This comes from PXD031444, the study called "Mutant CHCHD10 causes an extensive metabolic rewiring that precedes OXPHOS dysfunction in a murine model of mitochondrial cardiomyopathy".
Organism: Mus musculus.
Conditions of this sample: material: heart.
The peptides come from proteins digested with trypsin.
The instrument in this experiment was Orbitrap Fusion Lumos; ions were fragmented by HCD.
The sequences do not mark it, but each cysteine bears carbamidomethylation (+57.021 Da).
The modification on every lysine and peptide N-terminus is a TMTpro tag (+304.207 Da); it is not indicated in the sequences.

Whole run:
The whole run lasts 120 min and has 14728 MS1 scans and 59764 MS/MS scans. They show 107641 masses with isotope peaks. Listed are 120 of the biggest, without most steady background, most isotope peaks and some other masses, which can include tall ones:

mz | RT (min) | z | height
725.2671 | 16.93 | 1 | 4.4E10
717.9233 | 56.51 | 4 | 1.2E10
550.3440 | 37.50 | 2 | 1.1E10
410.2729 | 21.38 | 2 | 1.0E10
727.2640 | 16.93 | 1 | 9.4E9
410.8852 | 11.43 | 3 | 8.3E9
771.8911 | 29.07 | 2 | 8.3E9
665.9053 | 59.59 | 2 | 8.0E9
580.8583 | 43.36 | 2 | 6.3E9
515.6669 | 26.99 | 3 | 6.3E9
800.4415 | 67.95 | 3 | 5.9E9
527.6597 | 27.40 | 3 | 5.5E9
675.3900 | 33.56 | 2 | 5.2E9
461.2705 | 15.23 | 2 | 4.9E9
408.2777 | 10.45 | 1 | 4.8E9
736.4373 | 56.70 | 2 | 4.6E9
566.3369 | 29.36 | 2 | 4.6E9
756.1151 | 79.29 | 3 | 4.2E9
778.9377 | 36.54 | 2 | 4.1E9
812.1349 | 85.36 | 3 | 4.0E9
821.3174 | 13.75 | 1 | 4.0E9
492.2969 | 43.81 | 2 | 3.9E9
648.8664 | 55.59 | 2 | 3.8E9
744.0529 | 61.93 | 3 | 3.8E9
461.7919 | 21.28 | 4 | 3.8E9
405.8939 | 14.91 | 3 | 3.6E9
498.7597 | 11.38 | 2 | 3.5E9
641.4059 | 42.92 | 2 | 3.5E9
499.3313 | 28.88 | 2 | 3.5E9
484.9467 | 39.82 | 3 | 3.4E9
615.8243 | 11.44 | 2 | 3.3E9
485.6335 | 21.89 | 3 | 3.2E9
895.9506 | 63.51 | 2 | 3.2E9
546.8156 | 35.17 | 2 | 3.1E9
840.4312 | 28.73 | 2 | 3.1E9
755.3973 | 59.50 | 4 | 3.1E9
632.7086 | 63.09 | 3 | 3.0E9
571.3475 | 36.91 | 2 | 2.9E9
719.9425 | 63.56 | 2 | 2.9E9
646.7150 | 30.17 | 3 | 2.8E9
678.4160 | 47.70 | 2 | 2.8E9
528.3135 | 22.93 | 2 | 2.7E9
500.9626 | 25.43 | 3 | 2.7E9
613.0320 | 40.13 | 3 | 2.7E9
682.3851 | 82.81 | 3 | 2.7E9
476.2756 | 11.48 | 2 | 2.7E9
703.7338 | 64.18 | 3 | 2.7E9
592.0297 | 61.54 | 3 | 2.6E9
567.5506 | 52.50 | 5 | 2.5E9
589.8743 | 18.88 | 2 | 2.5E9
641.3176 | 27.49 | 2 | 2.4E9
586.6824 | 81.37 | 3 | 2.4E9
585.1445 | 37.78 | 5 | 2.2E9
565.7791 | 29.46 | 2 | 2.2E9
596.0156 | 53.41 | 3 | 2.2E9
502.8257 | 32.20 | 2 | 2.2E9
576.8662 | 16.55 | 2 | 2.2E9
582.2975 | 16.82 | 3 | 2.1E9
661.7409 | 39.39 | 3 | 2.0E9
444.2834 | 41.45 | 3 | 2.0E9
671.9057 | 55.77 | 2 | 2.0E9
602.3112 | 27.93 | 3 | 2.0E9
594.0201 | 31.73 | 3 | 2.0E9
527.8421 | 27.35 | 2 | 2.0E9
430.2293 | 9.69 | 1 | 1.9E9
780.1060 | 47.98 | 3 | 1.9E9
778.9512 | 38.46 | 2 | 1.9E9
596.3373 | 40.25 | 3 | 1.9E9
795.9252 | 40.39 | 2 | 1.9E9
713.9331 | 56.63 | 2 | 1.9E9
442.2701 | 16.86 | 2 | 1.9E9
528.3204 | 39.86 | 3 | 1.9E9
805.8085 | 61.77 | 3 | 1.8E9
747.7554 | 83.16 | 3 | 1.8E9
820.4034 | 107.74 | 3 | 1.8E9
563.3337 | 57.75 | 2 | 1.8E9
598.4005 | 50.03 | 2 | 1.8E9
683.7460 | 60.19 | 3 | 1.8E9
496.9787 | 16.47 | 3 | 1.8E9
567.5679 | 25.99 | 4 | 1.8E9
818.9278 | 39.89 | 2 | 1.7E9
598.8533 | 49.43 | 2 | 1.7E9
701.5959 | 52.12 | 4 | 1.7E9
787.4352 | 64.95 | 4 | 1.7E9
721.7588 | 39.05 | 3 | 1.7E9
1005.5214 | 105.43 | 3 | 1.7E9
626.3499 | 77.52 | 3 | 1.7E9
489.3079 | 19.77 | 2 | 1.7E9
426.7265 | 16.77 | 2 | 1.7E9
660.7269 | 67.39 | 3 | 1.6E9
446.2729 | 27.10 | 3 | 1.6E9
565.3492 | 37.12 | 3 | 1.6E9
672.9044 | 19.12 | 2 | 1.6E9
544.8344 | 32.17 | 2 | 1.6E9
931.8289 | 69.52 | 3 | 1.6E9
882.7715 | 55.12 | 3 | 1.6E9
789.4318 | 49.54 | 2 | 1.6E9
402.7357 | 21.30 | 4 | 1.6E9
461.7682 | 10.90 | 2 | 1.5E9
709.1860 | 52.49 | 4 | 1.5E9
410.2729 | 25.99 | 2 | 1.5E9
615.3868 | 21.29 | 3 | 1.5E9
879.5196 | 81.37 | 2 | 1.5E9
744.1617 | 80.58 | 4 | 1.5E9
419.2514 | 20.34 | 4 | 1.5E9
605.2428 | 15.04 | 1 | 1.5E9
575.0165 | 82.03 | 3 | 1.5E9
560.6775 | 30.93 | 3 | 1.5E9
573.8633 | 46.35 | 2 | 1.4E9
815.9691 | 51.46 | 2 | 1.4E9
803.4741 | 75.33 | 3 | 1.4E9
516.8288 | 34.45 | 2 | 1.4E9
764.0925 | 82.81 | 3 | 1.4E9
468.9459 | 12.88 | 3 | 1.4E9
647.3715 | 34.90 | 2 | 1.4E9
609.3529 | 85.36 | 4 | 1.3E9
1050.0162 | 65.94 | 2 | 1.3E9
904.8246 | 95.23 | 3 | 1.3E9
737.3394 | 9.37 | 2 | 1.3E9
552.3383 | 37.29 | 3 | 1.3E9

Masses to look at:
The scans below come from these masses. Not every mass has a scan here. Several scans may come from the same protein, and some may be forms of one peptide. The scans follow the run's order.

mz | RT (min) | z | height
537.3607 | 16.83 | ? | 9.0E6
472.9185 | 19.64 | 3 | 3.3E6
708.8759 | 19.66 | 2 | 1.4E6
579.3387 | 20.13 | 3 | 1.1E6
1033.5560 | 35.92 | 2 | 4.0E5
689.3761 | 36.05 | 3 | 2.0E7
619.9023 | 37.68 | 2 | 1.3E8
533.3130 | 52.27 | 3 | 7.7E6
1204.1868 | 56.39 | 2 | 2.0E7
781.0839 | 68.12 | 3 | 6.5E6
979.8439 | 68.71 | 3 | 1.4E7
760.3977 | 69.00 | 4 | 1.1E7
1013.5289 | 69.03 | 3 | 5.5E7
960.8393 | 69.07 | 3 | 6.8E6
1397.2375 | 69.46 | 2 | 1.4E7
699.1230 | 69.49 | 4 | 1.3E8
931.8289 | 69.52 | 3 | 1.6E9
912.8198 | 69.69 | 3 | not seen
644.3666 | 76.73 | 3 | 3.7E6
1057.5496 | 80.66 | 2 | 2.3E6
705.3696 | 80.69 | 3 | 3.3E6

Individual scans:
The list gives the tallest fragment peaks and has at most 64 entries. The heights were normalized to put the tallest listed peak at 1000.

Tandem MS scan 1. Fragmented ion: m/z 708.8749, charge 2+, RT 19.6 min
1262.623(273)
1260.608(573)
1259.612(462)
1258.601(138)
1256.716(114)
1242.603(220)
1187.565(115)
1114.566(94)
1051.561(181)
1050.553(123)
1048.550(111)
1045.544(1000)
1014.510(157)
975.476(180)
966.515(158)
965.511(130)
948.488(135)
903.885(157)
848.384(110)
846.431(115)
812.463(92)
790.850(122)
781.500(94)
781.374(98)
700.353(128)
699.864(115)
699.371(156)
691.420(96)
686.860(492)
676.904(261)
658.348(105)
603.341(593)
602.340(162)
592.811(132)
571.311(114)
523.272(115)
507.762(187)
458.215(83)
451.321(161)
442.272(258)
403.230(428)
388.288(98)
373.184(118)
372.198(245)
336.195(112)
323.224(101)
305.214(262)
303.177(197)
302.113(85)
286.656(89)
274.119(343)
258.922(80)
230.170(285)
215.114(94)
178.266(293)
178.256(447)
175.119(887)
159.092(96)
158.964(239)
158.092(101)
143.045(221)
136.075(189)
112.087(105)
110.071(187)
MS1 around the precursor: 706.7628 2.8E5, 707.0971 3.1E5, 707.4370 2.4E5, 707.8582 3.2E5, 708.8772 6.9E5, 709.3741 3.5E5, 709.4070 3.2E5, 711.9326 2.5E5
Putative peptide: HEQISDLDR
Probability correct: 0.99
Protein: Tripeptidyl-peptidase 2 (Tpp2, Q64514)
Annotation: imm. H 110.071; imm. R-NH3 112.087; y1-NH3 158.092; y1 175.119; whole tag 305.214; y3 403.230; b1 442.272; b6^2 507.762; b2 571.311; b3 699.371; prec-H2O^2 699.864; prec-NH3^2 700.353; b4 812.463; y7 846.431; y8 975.476; b6 1014.510

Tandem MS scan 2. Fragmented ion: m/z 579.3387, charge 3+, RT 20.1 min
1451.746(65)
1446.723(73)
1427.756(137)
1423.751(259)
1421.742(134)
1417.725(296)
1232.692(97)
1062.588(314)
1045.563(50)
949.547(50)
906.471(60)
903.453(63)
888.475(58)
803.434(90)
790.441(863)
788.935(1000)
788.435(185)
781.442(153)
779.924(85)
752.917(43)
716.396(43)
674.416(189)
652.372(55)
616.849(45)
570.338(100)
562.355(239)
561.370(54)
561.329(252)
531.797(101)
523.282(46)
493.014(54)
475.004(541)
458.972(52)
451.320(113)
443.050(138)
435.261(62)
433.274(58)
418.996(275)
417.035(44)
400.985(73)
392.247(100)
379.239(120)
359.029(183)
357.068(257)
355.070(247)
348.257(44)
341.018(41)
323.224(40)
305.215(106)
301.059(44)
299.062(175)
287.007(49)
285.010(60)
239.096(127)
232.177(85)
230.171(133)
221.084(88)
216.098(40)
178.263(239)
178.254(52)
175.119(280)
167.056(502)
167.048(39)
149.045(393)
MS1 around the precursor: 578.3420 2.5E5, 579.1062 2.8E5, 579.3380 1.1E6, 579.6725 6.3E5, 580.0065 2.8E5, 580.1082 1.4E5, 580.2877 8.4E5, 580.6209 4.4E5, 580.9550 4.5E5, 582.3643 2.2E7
Putative peptide: not identified

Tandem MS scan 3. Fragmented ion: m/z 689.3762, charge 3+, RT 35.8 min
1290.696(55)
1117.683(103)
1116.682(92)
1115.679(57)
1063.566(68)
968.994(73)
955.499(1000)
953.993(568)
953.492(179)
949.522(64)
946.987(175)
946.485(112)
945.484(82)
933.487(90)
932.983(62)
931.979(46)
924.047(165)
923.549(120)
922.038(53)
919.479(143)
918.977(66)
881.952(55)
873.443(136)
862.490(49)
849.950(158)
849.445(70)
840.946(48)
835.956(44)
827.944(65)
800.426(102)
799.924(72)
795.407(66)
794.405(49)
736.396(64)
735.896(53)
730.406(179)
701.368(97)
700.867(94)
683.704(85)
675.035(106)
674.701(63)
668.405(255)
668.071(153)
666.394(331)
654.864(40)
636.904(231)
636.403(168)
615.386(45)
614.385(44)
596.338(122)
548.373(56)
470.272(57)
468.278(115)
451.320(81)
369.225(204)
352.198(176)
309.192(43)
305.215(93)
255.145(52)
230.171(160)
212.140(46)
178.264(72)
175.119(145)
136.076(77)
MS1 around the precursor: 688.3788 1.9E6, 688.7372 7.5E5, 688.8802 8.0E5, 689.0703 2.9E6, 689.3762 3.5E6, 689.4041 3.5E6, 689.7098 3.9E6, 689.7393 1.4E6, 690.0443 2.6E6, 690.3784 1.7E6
Putative peptide: YQYGGLNSGRPVTPPR
Probability correct: 0.90
Protein: Serine/threonine-protein phosphatase PP1-beta catalytic subunit (Ppp1cb, P62141)
Annotation: imm. Y 136.076; y1 175.119; y2-NH3 255.145; whole tag 305.215; y3-NH3 352.198; y3 369.225; b1 468.278; y4 470.272; b2 596.338; y6 666.394; prec-NH3^3 683.704; b10^2 700.867; b10^2 isotope 701.368; y14^2 735.896; y14^2 isotope 736.396; y15^2 799.924; y15^2 isotope 800.426; b13^2 849.445; y8-NH3 862.490; b5 873.443; y9-NH3 949.522; y10-NH3 1063.566; y13-NH3 1290.696

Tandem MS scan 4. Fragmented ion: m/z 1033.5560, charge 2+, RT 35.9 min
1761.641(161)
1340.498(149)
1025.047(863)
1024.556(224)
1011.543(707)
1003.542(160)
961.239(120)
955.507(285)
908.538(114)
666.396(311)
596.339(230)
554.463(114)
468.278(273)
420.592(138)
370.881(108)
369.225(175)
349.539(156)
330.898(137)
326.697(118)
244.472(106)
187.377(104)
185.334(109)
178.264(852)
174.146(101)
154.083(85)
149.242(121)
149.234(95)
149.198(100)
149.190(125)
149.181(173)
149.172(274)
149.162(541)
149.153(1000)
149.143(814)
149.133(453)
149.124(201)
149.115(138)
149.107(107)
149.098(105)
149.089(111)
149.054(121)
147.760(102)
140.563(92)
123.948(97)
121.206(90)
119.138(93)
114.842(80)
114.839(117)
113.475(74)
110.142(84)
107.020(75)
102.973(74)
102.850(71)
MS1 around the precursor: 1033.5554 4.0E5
Same neutral mass as scan 3, in a different charge state and at about the same time. Shared peaks include scan 3's b1, b2, y3 and y6.
Putative peptide: YQYGGLNSGRPVTPPR
Probability correct: 0.90
Protein: Serine/threonine-protein phosphatase PP1-beta catalytic subunit (Ppp1cb, P62141)
Annotation: y3 369.225; b1 468.278; b2 596.339; y6 666.396; prec-H2O^2 1024.556; prec-NH3^2 1025.047

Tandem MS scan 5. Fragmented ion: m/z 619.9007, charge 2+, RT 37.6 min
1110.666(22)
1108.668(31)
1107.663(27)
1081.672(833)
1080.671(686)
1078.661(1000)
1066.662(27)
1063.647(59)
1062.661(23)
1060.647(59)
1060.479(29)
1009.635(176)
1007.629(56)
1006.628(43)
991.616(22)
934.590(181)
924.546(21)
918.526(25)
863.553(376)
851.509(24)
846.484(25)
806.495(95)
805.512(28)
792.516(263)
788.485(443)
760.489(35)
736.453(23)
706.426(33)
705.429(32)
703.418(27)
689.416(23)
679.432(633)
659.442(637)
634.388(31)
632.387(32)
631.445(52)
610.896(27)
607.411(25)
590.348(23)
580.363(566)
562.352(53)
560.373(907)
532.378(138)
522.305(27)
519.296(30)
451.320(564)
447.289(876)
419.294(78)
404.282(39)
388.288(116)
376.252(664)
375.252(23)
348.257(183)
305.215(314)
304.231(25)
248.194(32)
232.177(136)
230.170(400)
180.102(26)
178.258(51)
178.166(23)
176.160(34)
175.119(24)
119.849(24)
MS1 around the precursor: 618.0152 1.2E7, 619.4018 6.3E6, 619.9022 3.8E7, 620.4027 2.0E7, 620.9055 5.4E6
Putative peptide: AAGGAKR
Probability correct: 0.80
Could also be: something else - 0.20
Protein: Histone H1.4 (H1-4, P43274), if the peptide is right
Annotation: y1 175.119; whole tag 305.215; a1 348.257; b1 376.252; a2 419.294; b2 447.289; y2 607.411; prec-H2O^2 610.896; y5 792.516; y6 863.553

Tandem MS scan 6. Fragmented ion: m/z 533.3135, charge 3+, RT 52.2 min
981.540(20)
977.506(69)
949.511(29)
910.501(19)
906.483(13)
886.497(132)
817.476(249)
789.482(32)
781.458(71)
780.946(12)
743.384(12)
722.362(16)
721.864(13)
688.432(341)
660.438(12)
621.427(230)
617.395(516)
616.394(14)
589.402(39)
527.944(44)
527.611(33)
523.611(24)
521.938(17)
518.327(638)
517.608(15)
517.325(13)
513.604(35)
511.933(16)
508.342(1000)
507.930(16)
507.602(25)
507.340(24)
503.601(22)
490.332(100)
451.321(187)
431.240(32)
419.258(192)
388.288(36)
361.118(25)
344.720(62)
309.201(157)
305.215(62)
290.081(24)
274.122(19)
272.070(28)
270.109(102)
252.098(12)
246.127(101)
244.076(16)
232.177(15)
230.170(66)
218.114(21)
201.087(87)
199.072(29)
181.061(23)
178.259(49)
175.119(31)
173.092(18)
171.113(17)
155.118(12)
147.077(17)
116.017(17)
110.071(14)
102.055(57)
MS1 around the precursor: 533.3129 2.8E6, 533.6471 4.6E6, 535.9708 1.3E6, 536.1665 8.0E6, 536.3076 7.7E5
Putative peptide: NVVAECLGK
Probability correct: 0.99
Protein: Cullin-associated NEDD8-dissociated protein 1 (Cand1, Q6ZQ38)
Annotation: imm. E 102.055; internal VA 171.113; internal AE-CO 173.092; internal AE 201.087; internal CL-CO 246.127; internal EC-H2O 272.070; internal CL 274.122; internal EC 290.081; whole tag 305.215; internal AEC 361.118; b1 419.258; y1 451.321; a2 490.332; y2 508.342; b2 518.327; a3 589.402; b3 617.395; y3 621.427; a4 660.438; b4 688.432; y4 781.458; a5 789.482; b5 817.476; y5 910.501; a6 949.511; b6 977.506; y6 981.540

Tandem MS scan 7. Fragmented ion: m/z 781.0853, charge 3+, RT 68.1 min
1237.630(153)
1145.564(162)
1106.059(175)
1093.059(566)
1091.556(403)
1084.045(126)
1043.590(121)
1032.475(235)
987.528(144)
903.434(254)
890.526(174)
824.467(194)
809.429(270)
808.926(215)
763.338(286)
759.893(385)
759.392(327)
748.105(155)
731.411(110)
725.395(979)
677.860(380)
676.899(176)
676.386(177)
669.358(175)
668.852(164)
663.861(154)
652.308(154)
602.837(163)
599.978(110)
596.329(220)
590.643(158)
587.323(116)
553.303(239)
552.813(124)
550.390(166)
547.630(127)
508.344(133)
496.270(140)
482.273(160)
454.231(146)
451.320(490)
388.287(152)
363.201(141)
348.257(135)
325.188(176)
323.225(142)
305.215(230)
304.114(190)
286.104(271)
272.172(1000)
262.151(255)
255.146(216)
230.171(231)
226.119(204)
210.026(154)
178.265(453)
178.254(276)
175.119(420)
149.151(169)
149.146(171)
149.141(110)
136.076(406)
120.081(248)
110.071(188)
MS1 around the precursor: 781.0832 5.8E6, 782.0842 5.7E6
Putative peptide: ARECGLLSYYVPQVEPR
Probability correct: 0.99
Protein: Small ribosomal subunit protein mS40 (Mrps18b, Q99N84)
Annotation: imm. Y 136.076; y1 175.119; y2-NH3 255.146; y2 272.172; whole tag 305.215; internal VPQ 325.188; a1 348.257; y6^2 363.201; internal PQVE 454.231; y4-H2O 482.273; b6^2 496.270; b7^2 552.813; b8-H2O^2 587.323; b8^2 596.329; b9-H2O^2 668.852; b9-H2O^2 isotope 669.358; b9^2 677.860; y6 725.395; b10^2 759.392; b10^2 isotope 759.893; b11^2 808.926; b11^2 isotope 809.429; y7 824.467; y8 987.528; y10 1237.630

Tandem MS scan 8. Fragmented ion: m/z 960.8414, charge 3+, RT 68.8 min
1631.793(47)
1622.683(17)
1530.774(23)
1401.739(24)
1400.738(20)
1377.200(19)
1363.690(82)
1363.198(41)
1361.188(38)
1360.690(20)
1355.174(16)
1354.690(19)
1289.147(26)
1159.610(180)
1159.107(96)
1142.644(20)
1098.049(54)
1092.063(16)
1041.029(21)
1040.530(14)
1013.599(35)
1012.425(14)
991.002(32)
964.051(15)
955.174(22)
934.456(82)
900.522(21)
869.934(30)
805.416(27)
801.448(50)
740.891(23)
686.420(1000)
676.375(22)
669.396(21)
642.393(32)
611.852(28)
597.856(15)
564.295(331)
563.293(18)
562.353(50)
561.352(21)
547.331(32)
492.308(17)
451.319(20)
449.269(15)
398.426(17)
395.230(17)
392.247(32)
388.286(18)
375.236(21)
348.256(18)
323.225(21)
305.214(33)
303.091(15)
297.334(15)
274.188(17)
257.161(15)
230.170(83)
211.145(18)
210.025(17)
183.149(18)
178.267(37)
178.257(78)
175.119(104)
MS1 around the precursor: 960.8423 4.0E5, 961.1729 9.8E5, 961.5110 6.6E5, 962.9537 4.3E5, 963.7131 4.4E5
Putative peptide: SGDPKEEEEEELVDPLTTVR
Probability correct: 0.99
Protein: Cytochrome b-c1 complex subunit 6, mitochondrial (Uqcrh, P99028)
Annotation: y1 175.119; internal PL-CO 183.149; internal PL 211.145; y2-NH3 257.161; y2 274.188; whole tag 305.214; y3 375.236; b1 392.247; b2 449.269; b5^2 547.331; internal KE 562.353; b3 564.295; b6^2 611.852; y6-NH3 669.396; b7^2 676.375; y6 686.420; b8^2 740.891; y7 801.448; b9^2 805.416; b10^2 869.934; y8 900.522; b11^2 934.456; prec-NH3^3 955.174; b12^2 991.002; y9 1013.599; b13^2 1040.530; b13^2 isotope 1041.029; b14^2 1098.049; y10 1142.644; y17^2 1159.107; y17^2 isotope 1159.610; y12 1400.738; y12 isotope 1401.739

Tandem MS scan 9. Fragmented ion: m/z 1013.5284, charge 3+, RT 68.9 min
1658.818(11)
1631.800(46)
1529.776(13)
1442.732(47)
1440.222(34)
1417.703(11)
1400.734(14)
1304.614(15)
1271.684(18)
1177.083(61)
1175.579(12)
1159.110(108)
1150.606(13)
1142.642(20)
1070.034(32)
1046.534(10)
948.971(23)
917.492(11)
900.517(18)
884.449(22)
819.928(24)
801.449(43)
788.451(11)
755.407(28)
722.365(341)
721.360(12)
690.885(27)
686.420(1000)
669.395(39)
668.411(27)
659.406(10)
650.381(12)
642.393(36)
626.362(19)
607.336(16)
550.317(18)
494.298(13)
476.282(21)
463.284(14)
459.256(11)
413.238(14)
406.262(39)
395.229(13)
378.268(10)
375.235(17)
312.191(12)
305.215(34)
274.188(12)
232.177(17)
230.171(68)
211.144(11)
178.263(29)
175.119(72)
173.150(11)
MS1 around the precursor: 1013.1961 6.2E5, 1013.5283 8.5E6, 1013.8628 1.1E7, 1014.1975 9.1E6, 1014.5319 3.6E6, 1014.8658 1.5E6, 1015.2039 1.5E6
Relative to scan 8, this peptide measures about 158.06 Da heavier. Recurring here: scan 8's y2, y3, y6, y7, y8, y10, y12 and y17^2. Shifted by that mass, divided by the ion's charge: scan 8's b1 to 550.317 (b3 here), b2 to 607.336 (b4 here), b3 to 722.365 (b5 here), b5^2 to 626.362 (b7^2 here), b6^2 to 690.885 (b8^2 here).
Putative peptide: TGSGDPKEEEEEELVDPLTTVR
Probability correct: 0.99
Protein: Cytochrome b-c1 complex subunit 6, mitochondrial (Uqcrh, P99028)
Annotation: y1 175.119; internal PL 211.144; y2 274.188; whole tag 305.215; internal PLT 312.191; y3 375.235; a1 378.268; b1 406.262; internal PLTT 413.238; y4-NH3 459.256; b2 463.284; y4 476.282; b3 550.317; b4 607.336; b7^2 626.362; internal PKE 659.406; y6-H2O 668.411; y6-NH3 669.395; y6 686.420; b8^2 690.885; b5 722.365; b9^2 755.407; internal PKEE 788.451; y7 801.449; b10^2 819.928; b11^2 884.449; y8 900.517; internal PKEEE 917.492; b12^2 948.971; internal PKEEEE 1046.534; b14^2 1070.034; y10 1142.642; y17-NH3^2 1150.606; y17^2 1159.110; b16^2 1177.083; y11 1271.684; y12 1400.734; y13 1529.776; y14 1658.818

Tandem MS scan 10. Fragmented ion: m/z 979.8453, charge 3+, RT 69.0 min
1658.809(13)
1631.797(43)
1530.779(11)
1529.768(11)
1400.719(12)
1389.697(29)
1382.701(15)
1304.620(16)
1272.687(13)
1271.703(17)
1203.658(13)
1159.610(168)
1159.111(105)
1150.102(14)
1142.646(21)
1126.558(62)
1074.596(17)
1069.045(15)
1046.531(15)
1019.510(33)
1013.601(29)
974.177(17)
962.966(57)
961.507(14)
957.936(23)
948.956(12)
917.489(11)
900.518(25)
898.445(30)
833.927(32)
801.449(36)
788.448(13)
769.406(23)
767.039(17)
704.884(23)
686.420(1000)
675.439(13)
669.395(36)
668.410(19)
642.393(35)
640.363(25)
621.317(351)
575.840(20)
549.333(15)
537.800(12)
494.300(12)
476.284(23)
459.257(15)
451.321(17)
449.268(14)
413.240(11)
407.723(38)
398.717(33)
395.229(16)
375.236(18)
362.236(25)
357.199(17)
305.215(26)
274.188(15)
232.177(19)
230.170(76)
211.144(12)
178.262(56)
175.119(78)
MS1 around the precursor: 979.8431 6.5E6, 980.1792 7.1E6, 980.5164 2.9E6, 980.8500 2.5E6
Relative to scan 8, the neutral mass is about 57.01 Da heavier. Shared peaks include scan 8's y3, y6, y7, y8, y9, y10, y12 and y17^2. Shifted by that mass, divided by the ion's charge: that scan's b1 to 449.268 (b2 here), b3 to 621.317 (b4 here), b5^2 to 575.840 (b6^2 here), b6^2 to 640.363 (b7^2 here), b7^2 to 704.884 (b8^2 here).
Putative peptide: GSGDPKEEEEEELVDPLTTVR
Probability correct: 0.99
Protein: Cytochrome b-c1 complex subunit 6, mitochondrial (Uqcrh, P99028)
Annotation: y1 175.119; internal PL 211.144; y2 274.188; whole tag 305.215; b1 362.236; y3 375.236; internal PLTT 413.240; b2 449.268; y4-NH3 459.257; y4 476.284; b6^2 575.840; b4 621.317; b7^2 640.363; y6-H2O 668.410; y6-NH3 669.395; y6 686.420; b8^2 704.884; b9^2 769.406; internal PKEE 788.448; y7 801.449; b10^2 833.927; b11^2 898.445; y8 900.518; internal PKEEE 917.489; b12^2 962.966; prec-NH3^3 974.177; y9 1013.601; b13^2 1019.510; internal PKEEEE 1046.531; b14^2 1069.045; b15^2 1126.558; y10 1142.646; y17-H2O^2 1150.102; y17^2 1159.111; y17^2 isotope 1159.610; y12 1400.719; y13 1529.768; y13 isotope 1530.779; y14 1658.809

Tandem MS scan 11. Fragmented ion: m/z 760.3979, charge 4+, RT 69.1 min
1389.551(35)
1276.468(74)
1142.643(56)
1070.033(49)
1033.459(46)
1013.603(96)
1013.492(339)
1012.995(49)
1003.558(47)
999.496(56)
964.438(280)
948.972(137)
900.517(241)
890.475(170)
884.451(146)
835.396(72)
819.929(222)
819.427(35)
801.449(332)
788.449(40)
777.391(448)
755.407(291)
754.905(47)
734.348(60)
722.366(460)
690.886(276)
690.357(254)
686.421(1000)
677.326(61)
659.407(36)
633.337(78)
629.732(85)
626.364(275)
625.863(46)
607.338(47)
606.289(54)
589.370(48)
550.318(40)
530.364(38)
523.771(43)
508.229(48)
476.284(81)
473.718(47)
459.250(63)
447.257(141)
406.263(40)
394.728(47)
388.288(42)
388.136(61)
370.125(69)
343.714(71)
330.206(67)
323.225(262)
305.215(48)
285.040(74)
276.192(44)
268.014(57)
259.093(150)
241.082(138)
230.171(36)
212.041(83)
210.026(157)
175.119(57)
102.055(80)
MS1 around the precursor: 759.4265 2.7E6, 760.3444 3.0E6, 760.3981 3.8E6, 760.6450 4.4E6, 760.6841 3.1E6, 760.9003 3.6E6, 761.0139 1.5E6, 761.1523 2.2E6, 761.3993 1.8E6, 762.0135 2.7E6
The same neutral mass as scan 9, at another charge and at about the same time. Recurring here: scan 9's b12^2, b14^2, y1, y4, y6, y7, y8 and y10.
Putative peptide: TGSGDPKEEEEEELVDPLTTVR
Probability correct: 0.99
Protein: Cytochrome b-c1 complex subunit 6, mitochondrial (Uqcrh, P99028)
Annotation: imm. E 102.055; y1 175.119; internal EE-H2O 241.082; internal EE 259.093; whole tag 305.215; y6^2 343.714; internal EEE-H2O 370.125; internal EEE 388.136; b1 406.263; y4 476.284; internal PK 530.364; b3 550.318; y5 589.370; b4 607.338; b7^2 626.364; internal PKE 659.407; y6 686.421; b8^2 690.886; b5 722.366; b9^2 755.407; internal PKEE 788.449; y7 801.449; b10^2 819.929; b11^2 884.451; y8 900.517; b12^2 948.972; b13^2 1013.492; y9 1013.603; b14^2 1070.033; y10 1142.643

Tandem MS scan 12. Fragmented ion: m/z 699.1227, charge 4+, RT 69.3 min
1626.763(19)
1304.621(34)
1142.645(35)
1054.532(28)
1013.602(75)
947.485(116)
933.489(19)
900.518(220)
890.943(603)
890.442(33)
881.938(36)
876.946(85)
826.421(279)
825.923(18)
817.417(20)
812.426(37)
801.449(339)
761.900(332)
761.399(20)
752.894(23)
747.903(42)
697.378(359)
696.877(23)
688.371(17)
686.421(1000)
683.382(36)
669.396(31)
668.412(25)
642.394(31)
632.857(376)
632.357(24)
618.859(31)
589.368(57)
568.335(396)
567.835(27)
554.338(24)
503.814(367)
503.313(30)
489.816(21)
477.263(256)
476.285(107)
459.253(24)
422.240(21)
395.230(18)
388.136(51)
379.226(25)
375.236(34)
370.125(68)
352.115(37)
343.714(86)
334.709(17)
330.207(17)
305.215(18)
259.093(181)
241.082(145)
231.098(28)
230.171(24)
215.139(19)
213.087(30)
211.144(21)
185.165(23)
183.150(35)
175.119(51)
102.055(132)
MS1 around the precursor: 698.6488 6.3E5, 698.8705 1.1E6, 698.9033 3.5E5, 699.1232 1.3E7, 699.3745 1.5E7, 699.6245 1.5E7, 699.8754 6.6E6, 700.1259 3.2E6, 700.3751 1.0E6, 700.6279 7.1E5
Against scan 8, the neutral mass is about 87.04 Da lighter. Recurring here: scan 8's y1, y3, y6, y7, y8, y9 and y10. Shifted by that mass, divided by the ion's charge: that scan's b3 to 477.263 (b2 here), b5^2 to 503.814 (b4^2 here), b6^2 to 568.335 (b5^2 here), b7^2 to 632.857 (b6^2 here), b8^2 to 697.378 (b7^2 here).
Putative peptide: GDPKEEEEEELVDPLTTVR
Probability correct: 0.99
Protein: Cytochrome b-c1 complex subunit 6, mitochondrial (Uqcrh, P99028)
Annotation: imm. E 102.055; y1 175.119; internal PL-CO 183.150; internal PL 211.144; internal DP 213.087; internal LT 215.139; internal EE-CO 231.098; internal EE-H2O 241.082; internal EE 259.093; whole tag 305.215; y6-H2O^2 334.709; y6^2 343.714; internal EEE-H2O 370.125; y3 375.236; internal EEE 388.136; b2-H2O 459.253; y4 476.285; b2 477.263; b4^2 503.814; b5^2 568.335; y5 589.368; b6^2 632.857; y6-H2O 668.412; y6-NH3 669.396; y6 686.421; b7-H2O^2 688.371; b7^2 697.378; b8-H2O^2 752.894; b8^2 761.900; y7 801.449; b9-H2O^2 817.417; b9^2 826.421; b10-H2O^2 881.938; b10^2 890.943; y8 900.518; b11^2 947.485; y9 1013.602; b13^2 1054.532; y10 1142.645

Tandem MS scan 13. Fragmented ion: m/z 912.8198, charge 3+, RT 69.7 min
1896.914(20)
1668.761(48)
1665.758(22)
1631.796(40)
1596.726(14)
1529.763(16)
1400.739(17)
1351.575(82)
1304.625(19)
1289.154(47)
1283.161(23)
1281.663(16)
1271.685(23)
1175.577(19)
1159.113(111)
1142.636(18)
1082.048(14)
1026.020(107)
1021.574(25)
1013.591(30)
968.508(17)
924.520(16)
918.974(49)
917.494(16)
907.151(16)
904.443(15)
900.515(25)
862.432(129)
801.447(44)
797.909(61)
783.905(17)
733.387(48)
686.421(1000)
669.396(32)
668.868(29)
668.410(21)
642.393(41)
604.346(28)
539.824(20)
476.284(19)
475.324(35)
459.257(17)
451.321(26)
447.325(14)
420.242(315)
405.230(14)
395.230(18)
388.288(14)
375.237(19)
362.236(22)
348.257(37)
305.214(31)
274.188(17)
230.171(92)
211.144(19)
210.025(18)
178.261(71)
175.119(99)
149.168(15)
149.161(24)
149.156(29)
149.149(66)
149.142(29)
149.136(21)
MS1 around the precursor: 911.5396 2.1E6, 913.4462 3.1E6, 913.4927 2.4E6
Compared with scan 12, this peptide measures about 57.02 Da lighter. Shared peaks include scan 12's y1, y3, y4, y6, y7, y8, y9 and y10. Shifted by that mass, divided by the ion's charge: scan 12's b2 to 420.242 (b1 here), b5^2 to 539.824 (b4^2 here), b6^2 to 604.346 (b5^2 here), b7^2 to 668.868 (b6^2 here), b8^2 to 733.387 (b7^2 here).
Putative peptide: DPKEEEEEELVDPLTTVR
Probability correct: 0.99
Protein: Cytochrome b-c1 complex subunit 6, mitochondrial (Uqcrh, P99028)
Annotation: y1 175.119; internal PL 211.144; y2 274.188; whole tag 305.214; y3 375.237; b1 420.242; y4-NH3 459.257; y4 476.284; b4^2 539.824; b5^2 604.346; y6-H2O 668.410; b6^2 668.868; y6-NH3 669.396; y6 686.421; b7^2 733.387; b8^2 797.909; y7 801.447; b9^2 862.432; y8 900.515; prec-NH3^3 907.151; internal PKEEE 917.494; b10^2 918.974; b11^2 968.508; y9 1013.591; b12^2 1026.020; y10 1142.636; y17^2 1159.113; y11 1271.685; b17^2 1281.663; y12 1400.739; y13 1529.763

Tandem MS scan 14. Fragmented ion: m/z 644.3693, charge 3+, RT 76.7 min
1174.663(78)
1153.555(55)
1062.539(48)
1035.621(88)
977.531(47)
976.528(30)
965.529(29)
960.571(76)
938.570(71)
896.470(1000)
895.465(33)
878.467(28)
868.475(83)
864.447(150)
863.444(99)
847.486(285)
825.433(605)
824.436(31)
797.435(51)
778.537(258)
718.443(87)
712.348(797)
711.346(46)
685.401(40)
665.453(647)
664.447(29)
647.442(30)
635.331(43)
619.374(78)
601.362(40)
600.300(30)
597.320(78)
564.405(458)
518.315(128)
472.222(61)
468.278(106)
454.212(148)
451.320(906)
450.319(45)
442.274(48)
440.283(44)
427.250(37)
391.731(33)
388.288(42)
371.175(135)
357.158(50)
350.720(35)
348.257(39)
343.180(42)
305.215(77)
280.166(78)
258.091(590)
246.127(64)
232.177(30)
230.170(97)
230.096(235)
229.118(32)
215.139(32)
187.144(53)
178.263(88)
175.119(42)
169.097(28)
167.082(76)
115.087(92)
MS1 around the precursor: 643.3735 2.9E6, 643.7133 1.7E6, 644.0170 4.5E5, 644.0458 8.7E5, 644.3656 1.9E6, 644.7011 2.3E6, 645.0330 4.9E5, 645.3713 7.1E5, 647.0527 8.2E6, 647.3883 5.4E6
Putative peptide: YEDLAPCITLK
Probability correct: 0.99
Protein: Tripeptidyl-peptidase 2 (Tpp2, Q64514)
Annotation: internal AP 169.097; internal IT-CO 187.144; internal IT 215.139; internal DL 229.118; internal PC-CO 230.096; internal PC 258.091; whole tag 305.215; internal PCI 371.175; a1 440.283; y1 451.320; b1 468.278; internal PCIT 472.222; y6^2 518.315; y2 564.405; b2 597.320; y3-H2O 647.442; y3 665.453; b3 712.348; y4 778.537; a4 797.435; b4 825.433; a5 868.475; b5-H2O 878.467; b5 896.470; y5 938.570; y6 1035.621; b7 1153.555

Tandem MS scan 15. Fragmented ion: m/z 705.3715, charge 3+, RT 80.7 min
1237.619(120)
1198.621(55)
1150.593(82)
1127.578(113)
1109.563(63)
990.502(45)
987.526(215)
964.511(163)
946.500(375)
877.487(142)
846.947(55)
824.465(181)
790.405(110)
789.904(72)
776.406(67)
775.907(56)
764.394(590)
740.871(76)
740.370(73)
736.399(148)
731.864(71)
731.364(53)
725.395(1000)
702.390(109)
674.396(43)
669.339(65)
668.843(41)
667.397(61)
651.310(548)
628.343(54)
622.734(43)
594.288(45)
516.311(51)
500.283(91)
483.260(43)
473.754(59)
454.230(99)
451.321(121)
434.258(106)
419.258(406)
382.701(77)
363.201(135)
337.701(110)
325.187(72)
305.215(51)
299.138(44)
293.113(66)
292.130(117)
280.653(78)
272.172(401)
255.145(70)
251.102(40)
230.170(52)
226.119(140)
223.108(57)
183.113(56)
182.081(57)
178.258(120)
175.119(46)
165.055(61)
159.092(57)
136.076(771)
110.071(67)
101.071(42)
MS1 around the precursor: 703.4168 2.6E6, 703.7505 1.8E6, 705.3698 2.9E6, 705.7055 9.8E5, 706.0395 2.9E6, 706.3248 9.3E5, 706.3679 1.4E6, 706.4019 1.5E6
Compared with scan 7, this peptide measures about 227.14 Da lighter. Shared peaks include that scan's y1, y2, y6, y6^2, y7, y8 and y10.
Putative peptide: ECGLLSYYVPQVEPR
Probability correct: 0.99
Protein: Small ribosomal subunit protein mS40 (Mrps18b, Q99N84)
Annotation: imm. Q 101.071; imm. Y 136.076; y1 175.119; internal SY-CO 223.108; internal PQ 226.119; internal SY 251.102; y2-NH3 255.145; y2 272.172; whole tag 305.215; internal VPQ 325.187; y6^2 363.201; b1 434.258; internal PQVE 454.230; y4-NH3 483.260; y4 500.283; b2 594.288; y5 628.343; b3 651.310; y6 725.395; a4 736.399; b4 764.394; y7 824.465; b6-H2O 946.500; b6 964.511; y8 987.526; b7-H2O 1109.563; b7 1127.578; y9 1150.593; y10 1237.619

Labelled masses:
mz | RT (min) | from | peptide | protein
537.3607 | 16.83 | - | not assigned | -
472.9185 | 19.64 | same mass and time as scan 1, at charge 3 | HEQISDLDR | Tpp2
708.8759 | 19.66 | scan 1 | HEQISDLDR | Tpp2
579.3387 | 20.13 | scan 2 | not assigned | -
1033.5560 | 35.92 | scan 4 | YQYGGLNSGRPVTPPR | Ppp1cb
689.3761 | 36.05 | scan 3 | YQYGGLNSGRPVTPPR | Ppp1cb
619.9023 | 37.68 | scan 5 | AAGGAKR (uncertain) | H1-4, if the peptide is right
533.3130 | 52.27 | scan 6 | NVVAECLGK | Cand1
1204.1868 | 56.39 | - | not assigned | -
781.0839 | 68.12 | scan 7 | ARECGLLSYYVPQVEPR | Mrps18b
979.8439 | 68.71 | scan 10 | GSGDPKEEEEEELVDPLTTVR | Uqcrh
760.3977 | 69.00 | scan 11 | TGSGDPKEEEEEELVDPLTTVR | Uqcrh
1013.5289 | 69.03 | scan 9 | TGSGDPKEEEEEELVDPLTTVR | Uqcrh
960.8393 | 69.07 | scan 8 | SGDPKEEEEEELVDPLTTVR | Uqcrh
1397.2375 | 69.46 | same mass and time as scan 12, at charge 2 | GDPKEEEEEELVDPLTTVR | Uqcrh
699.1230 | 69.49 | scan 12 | GDPKEEEEEELVDPLTTVR | Uqcrh
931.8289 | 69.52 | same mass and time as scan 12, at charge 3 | GDPKEEEEEELVDPLTTVR | Uqcrh
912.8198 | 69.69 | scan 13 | DPKEEEEEELVDPLTTVR | Uqcrh
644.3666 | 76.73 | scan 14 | YEDLAPCITLK | Tpp2
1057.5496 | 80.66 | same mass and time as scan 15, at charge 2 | ECGLLSYYVPQVEPR | Mrps18b
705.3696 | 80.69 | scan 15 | ECGLLSYYVPQVEPR | Mrps18b

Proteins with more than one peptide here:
- Scans 1 and 14: 2 peptides of Tripeptidyl-peptidase 2 (Tpp2, Q64514). These scans cover residues 781-791 and 894-902 of its 1262 residues.
- Scans 7 and 15: 2 peptides of Small ribosomal subunit protein mS40 (Mrps18b, Q99N84). These scans cover residues 155-171 of its 254 residues.
- Scans 8, 9, 10, 11, 12 and 13: 5 peptides of Cytochrome b-c1 complex subunit 6, mitochondrial (Uqcrh, P99028). These scans cover residues 11-32 of its 89 residues.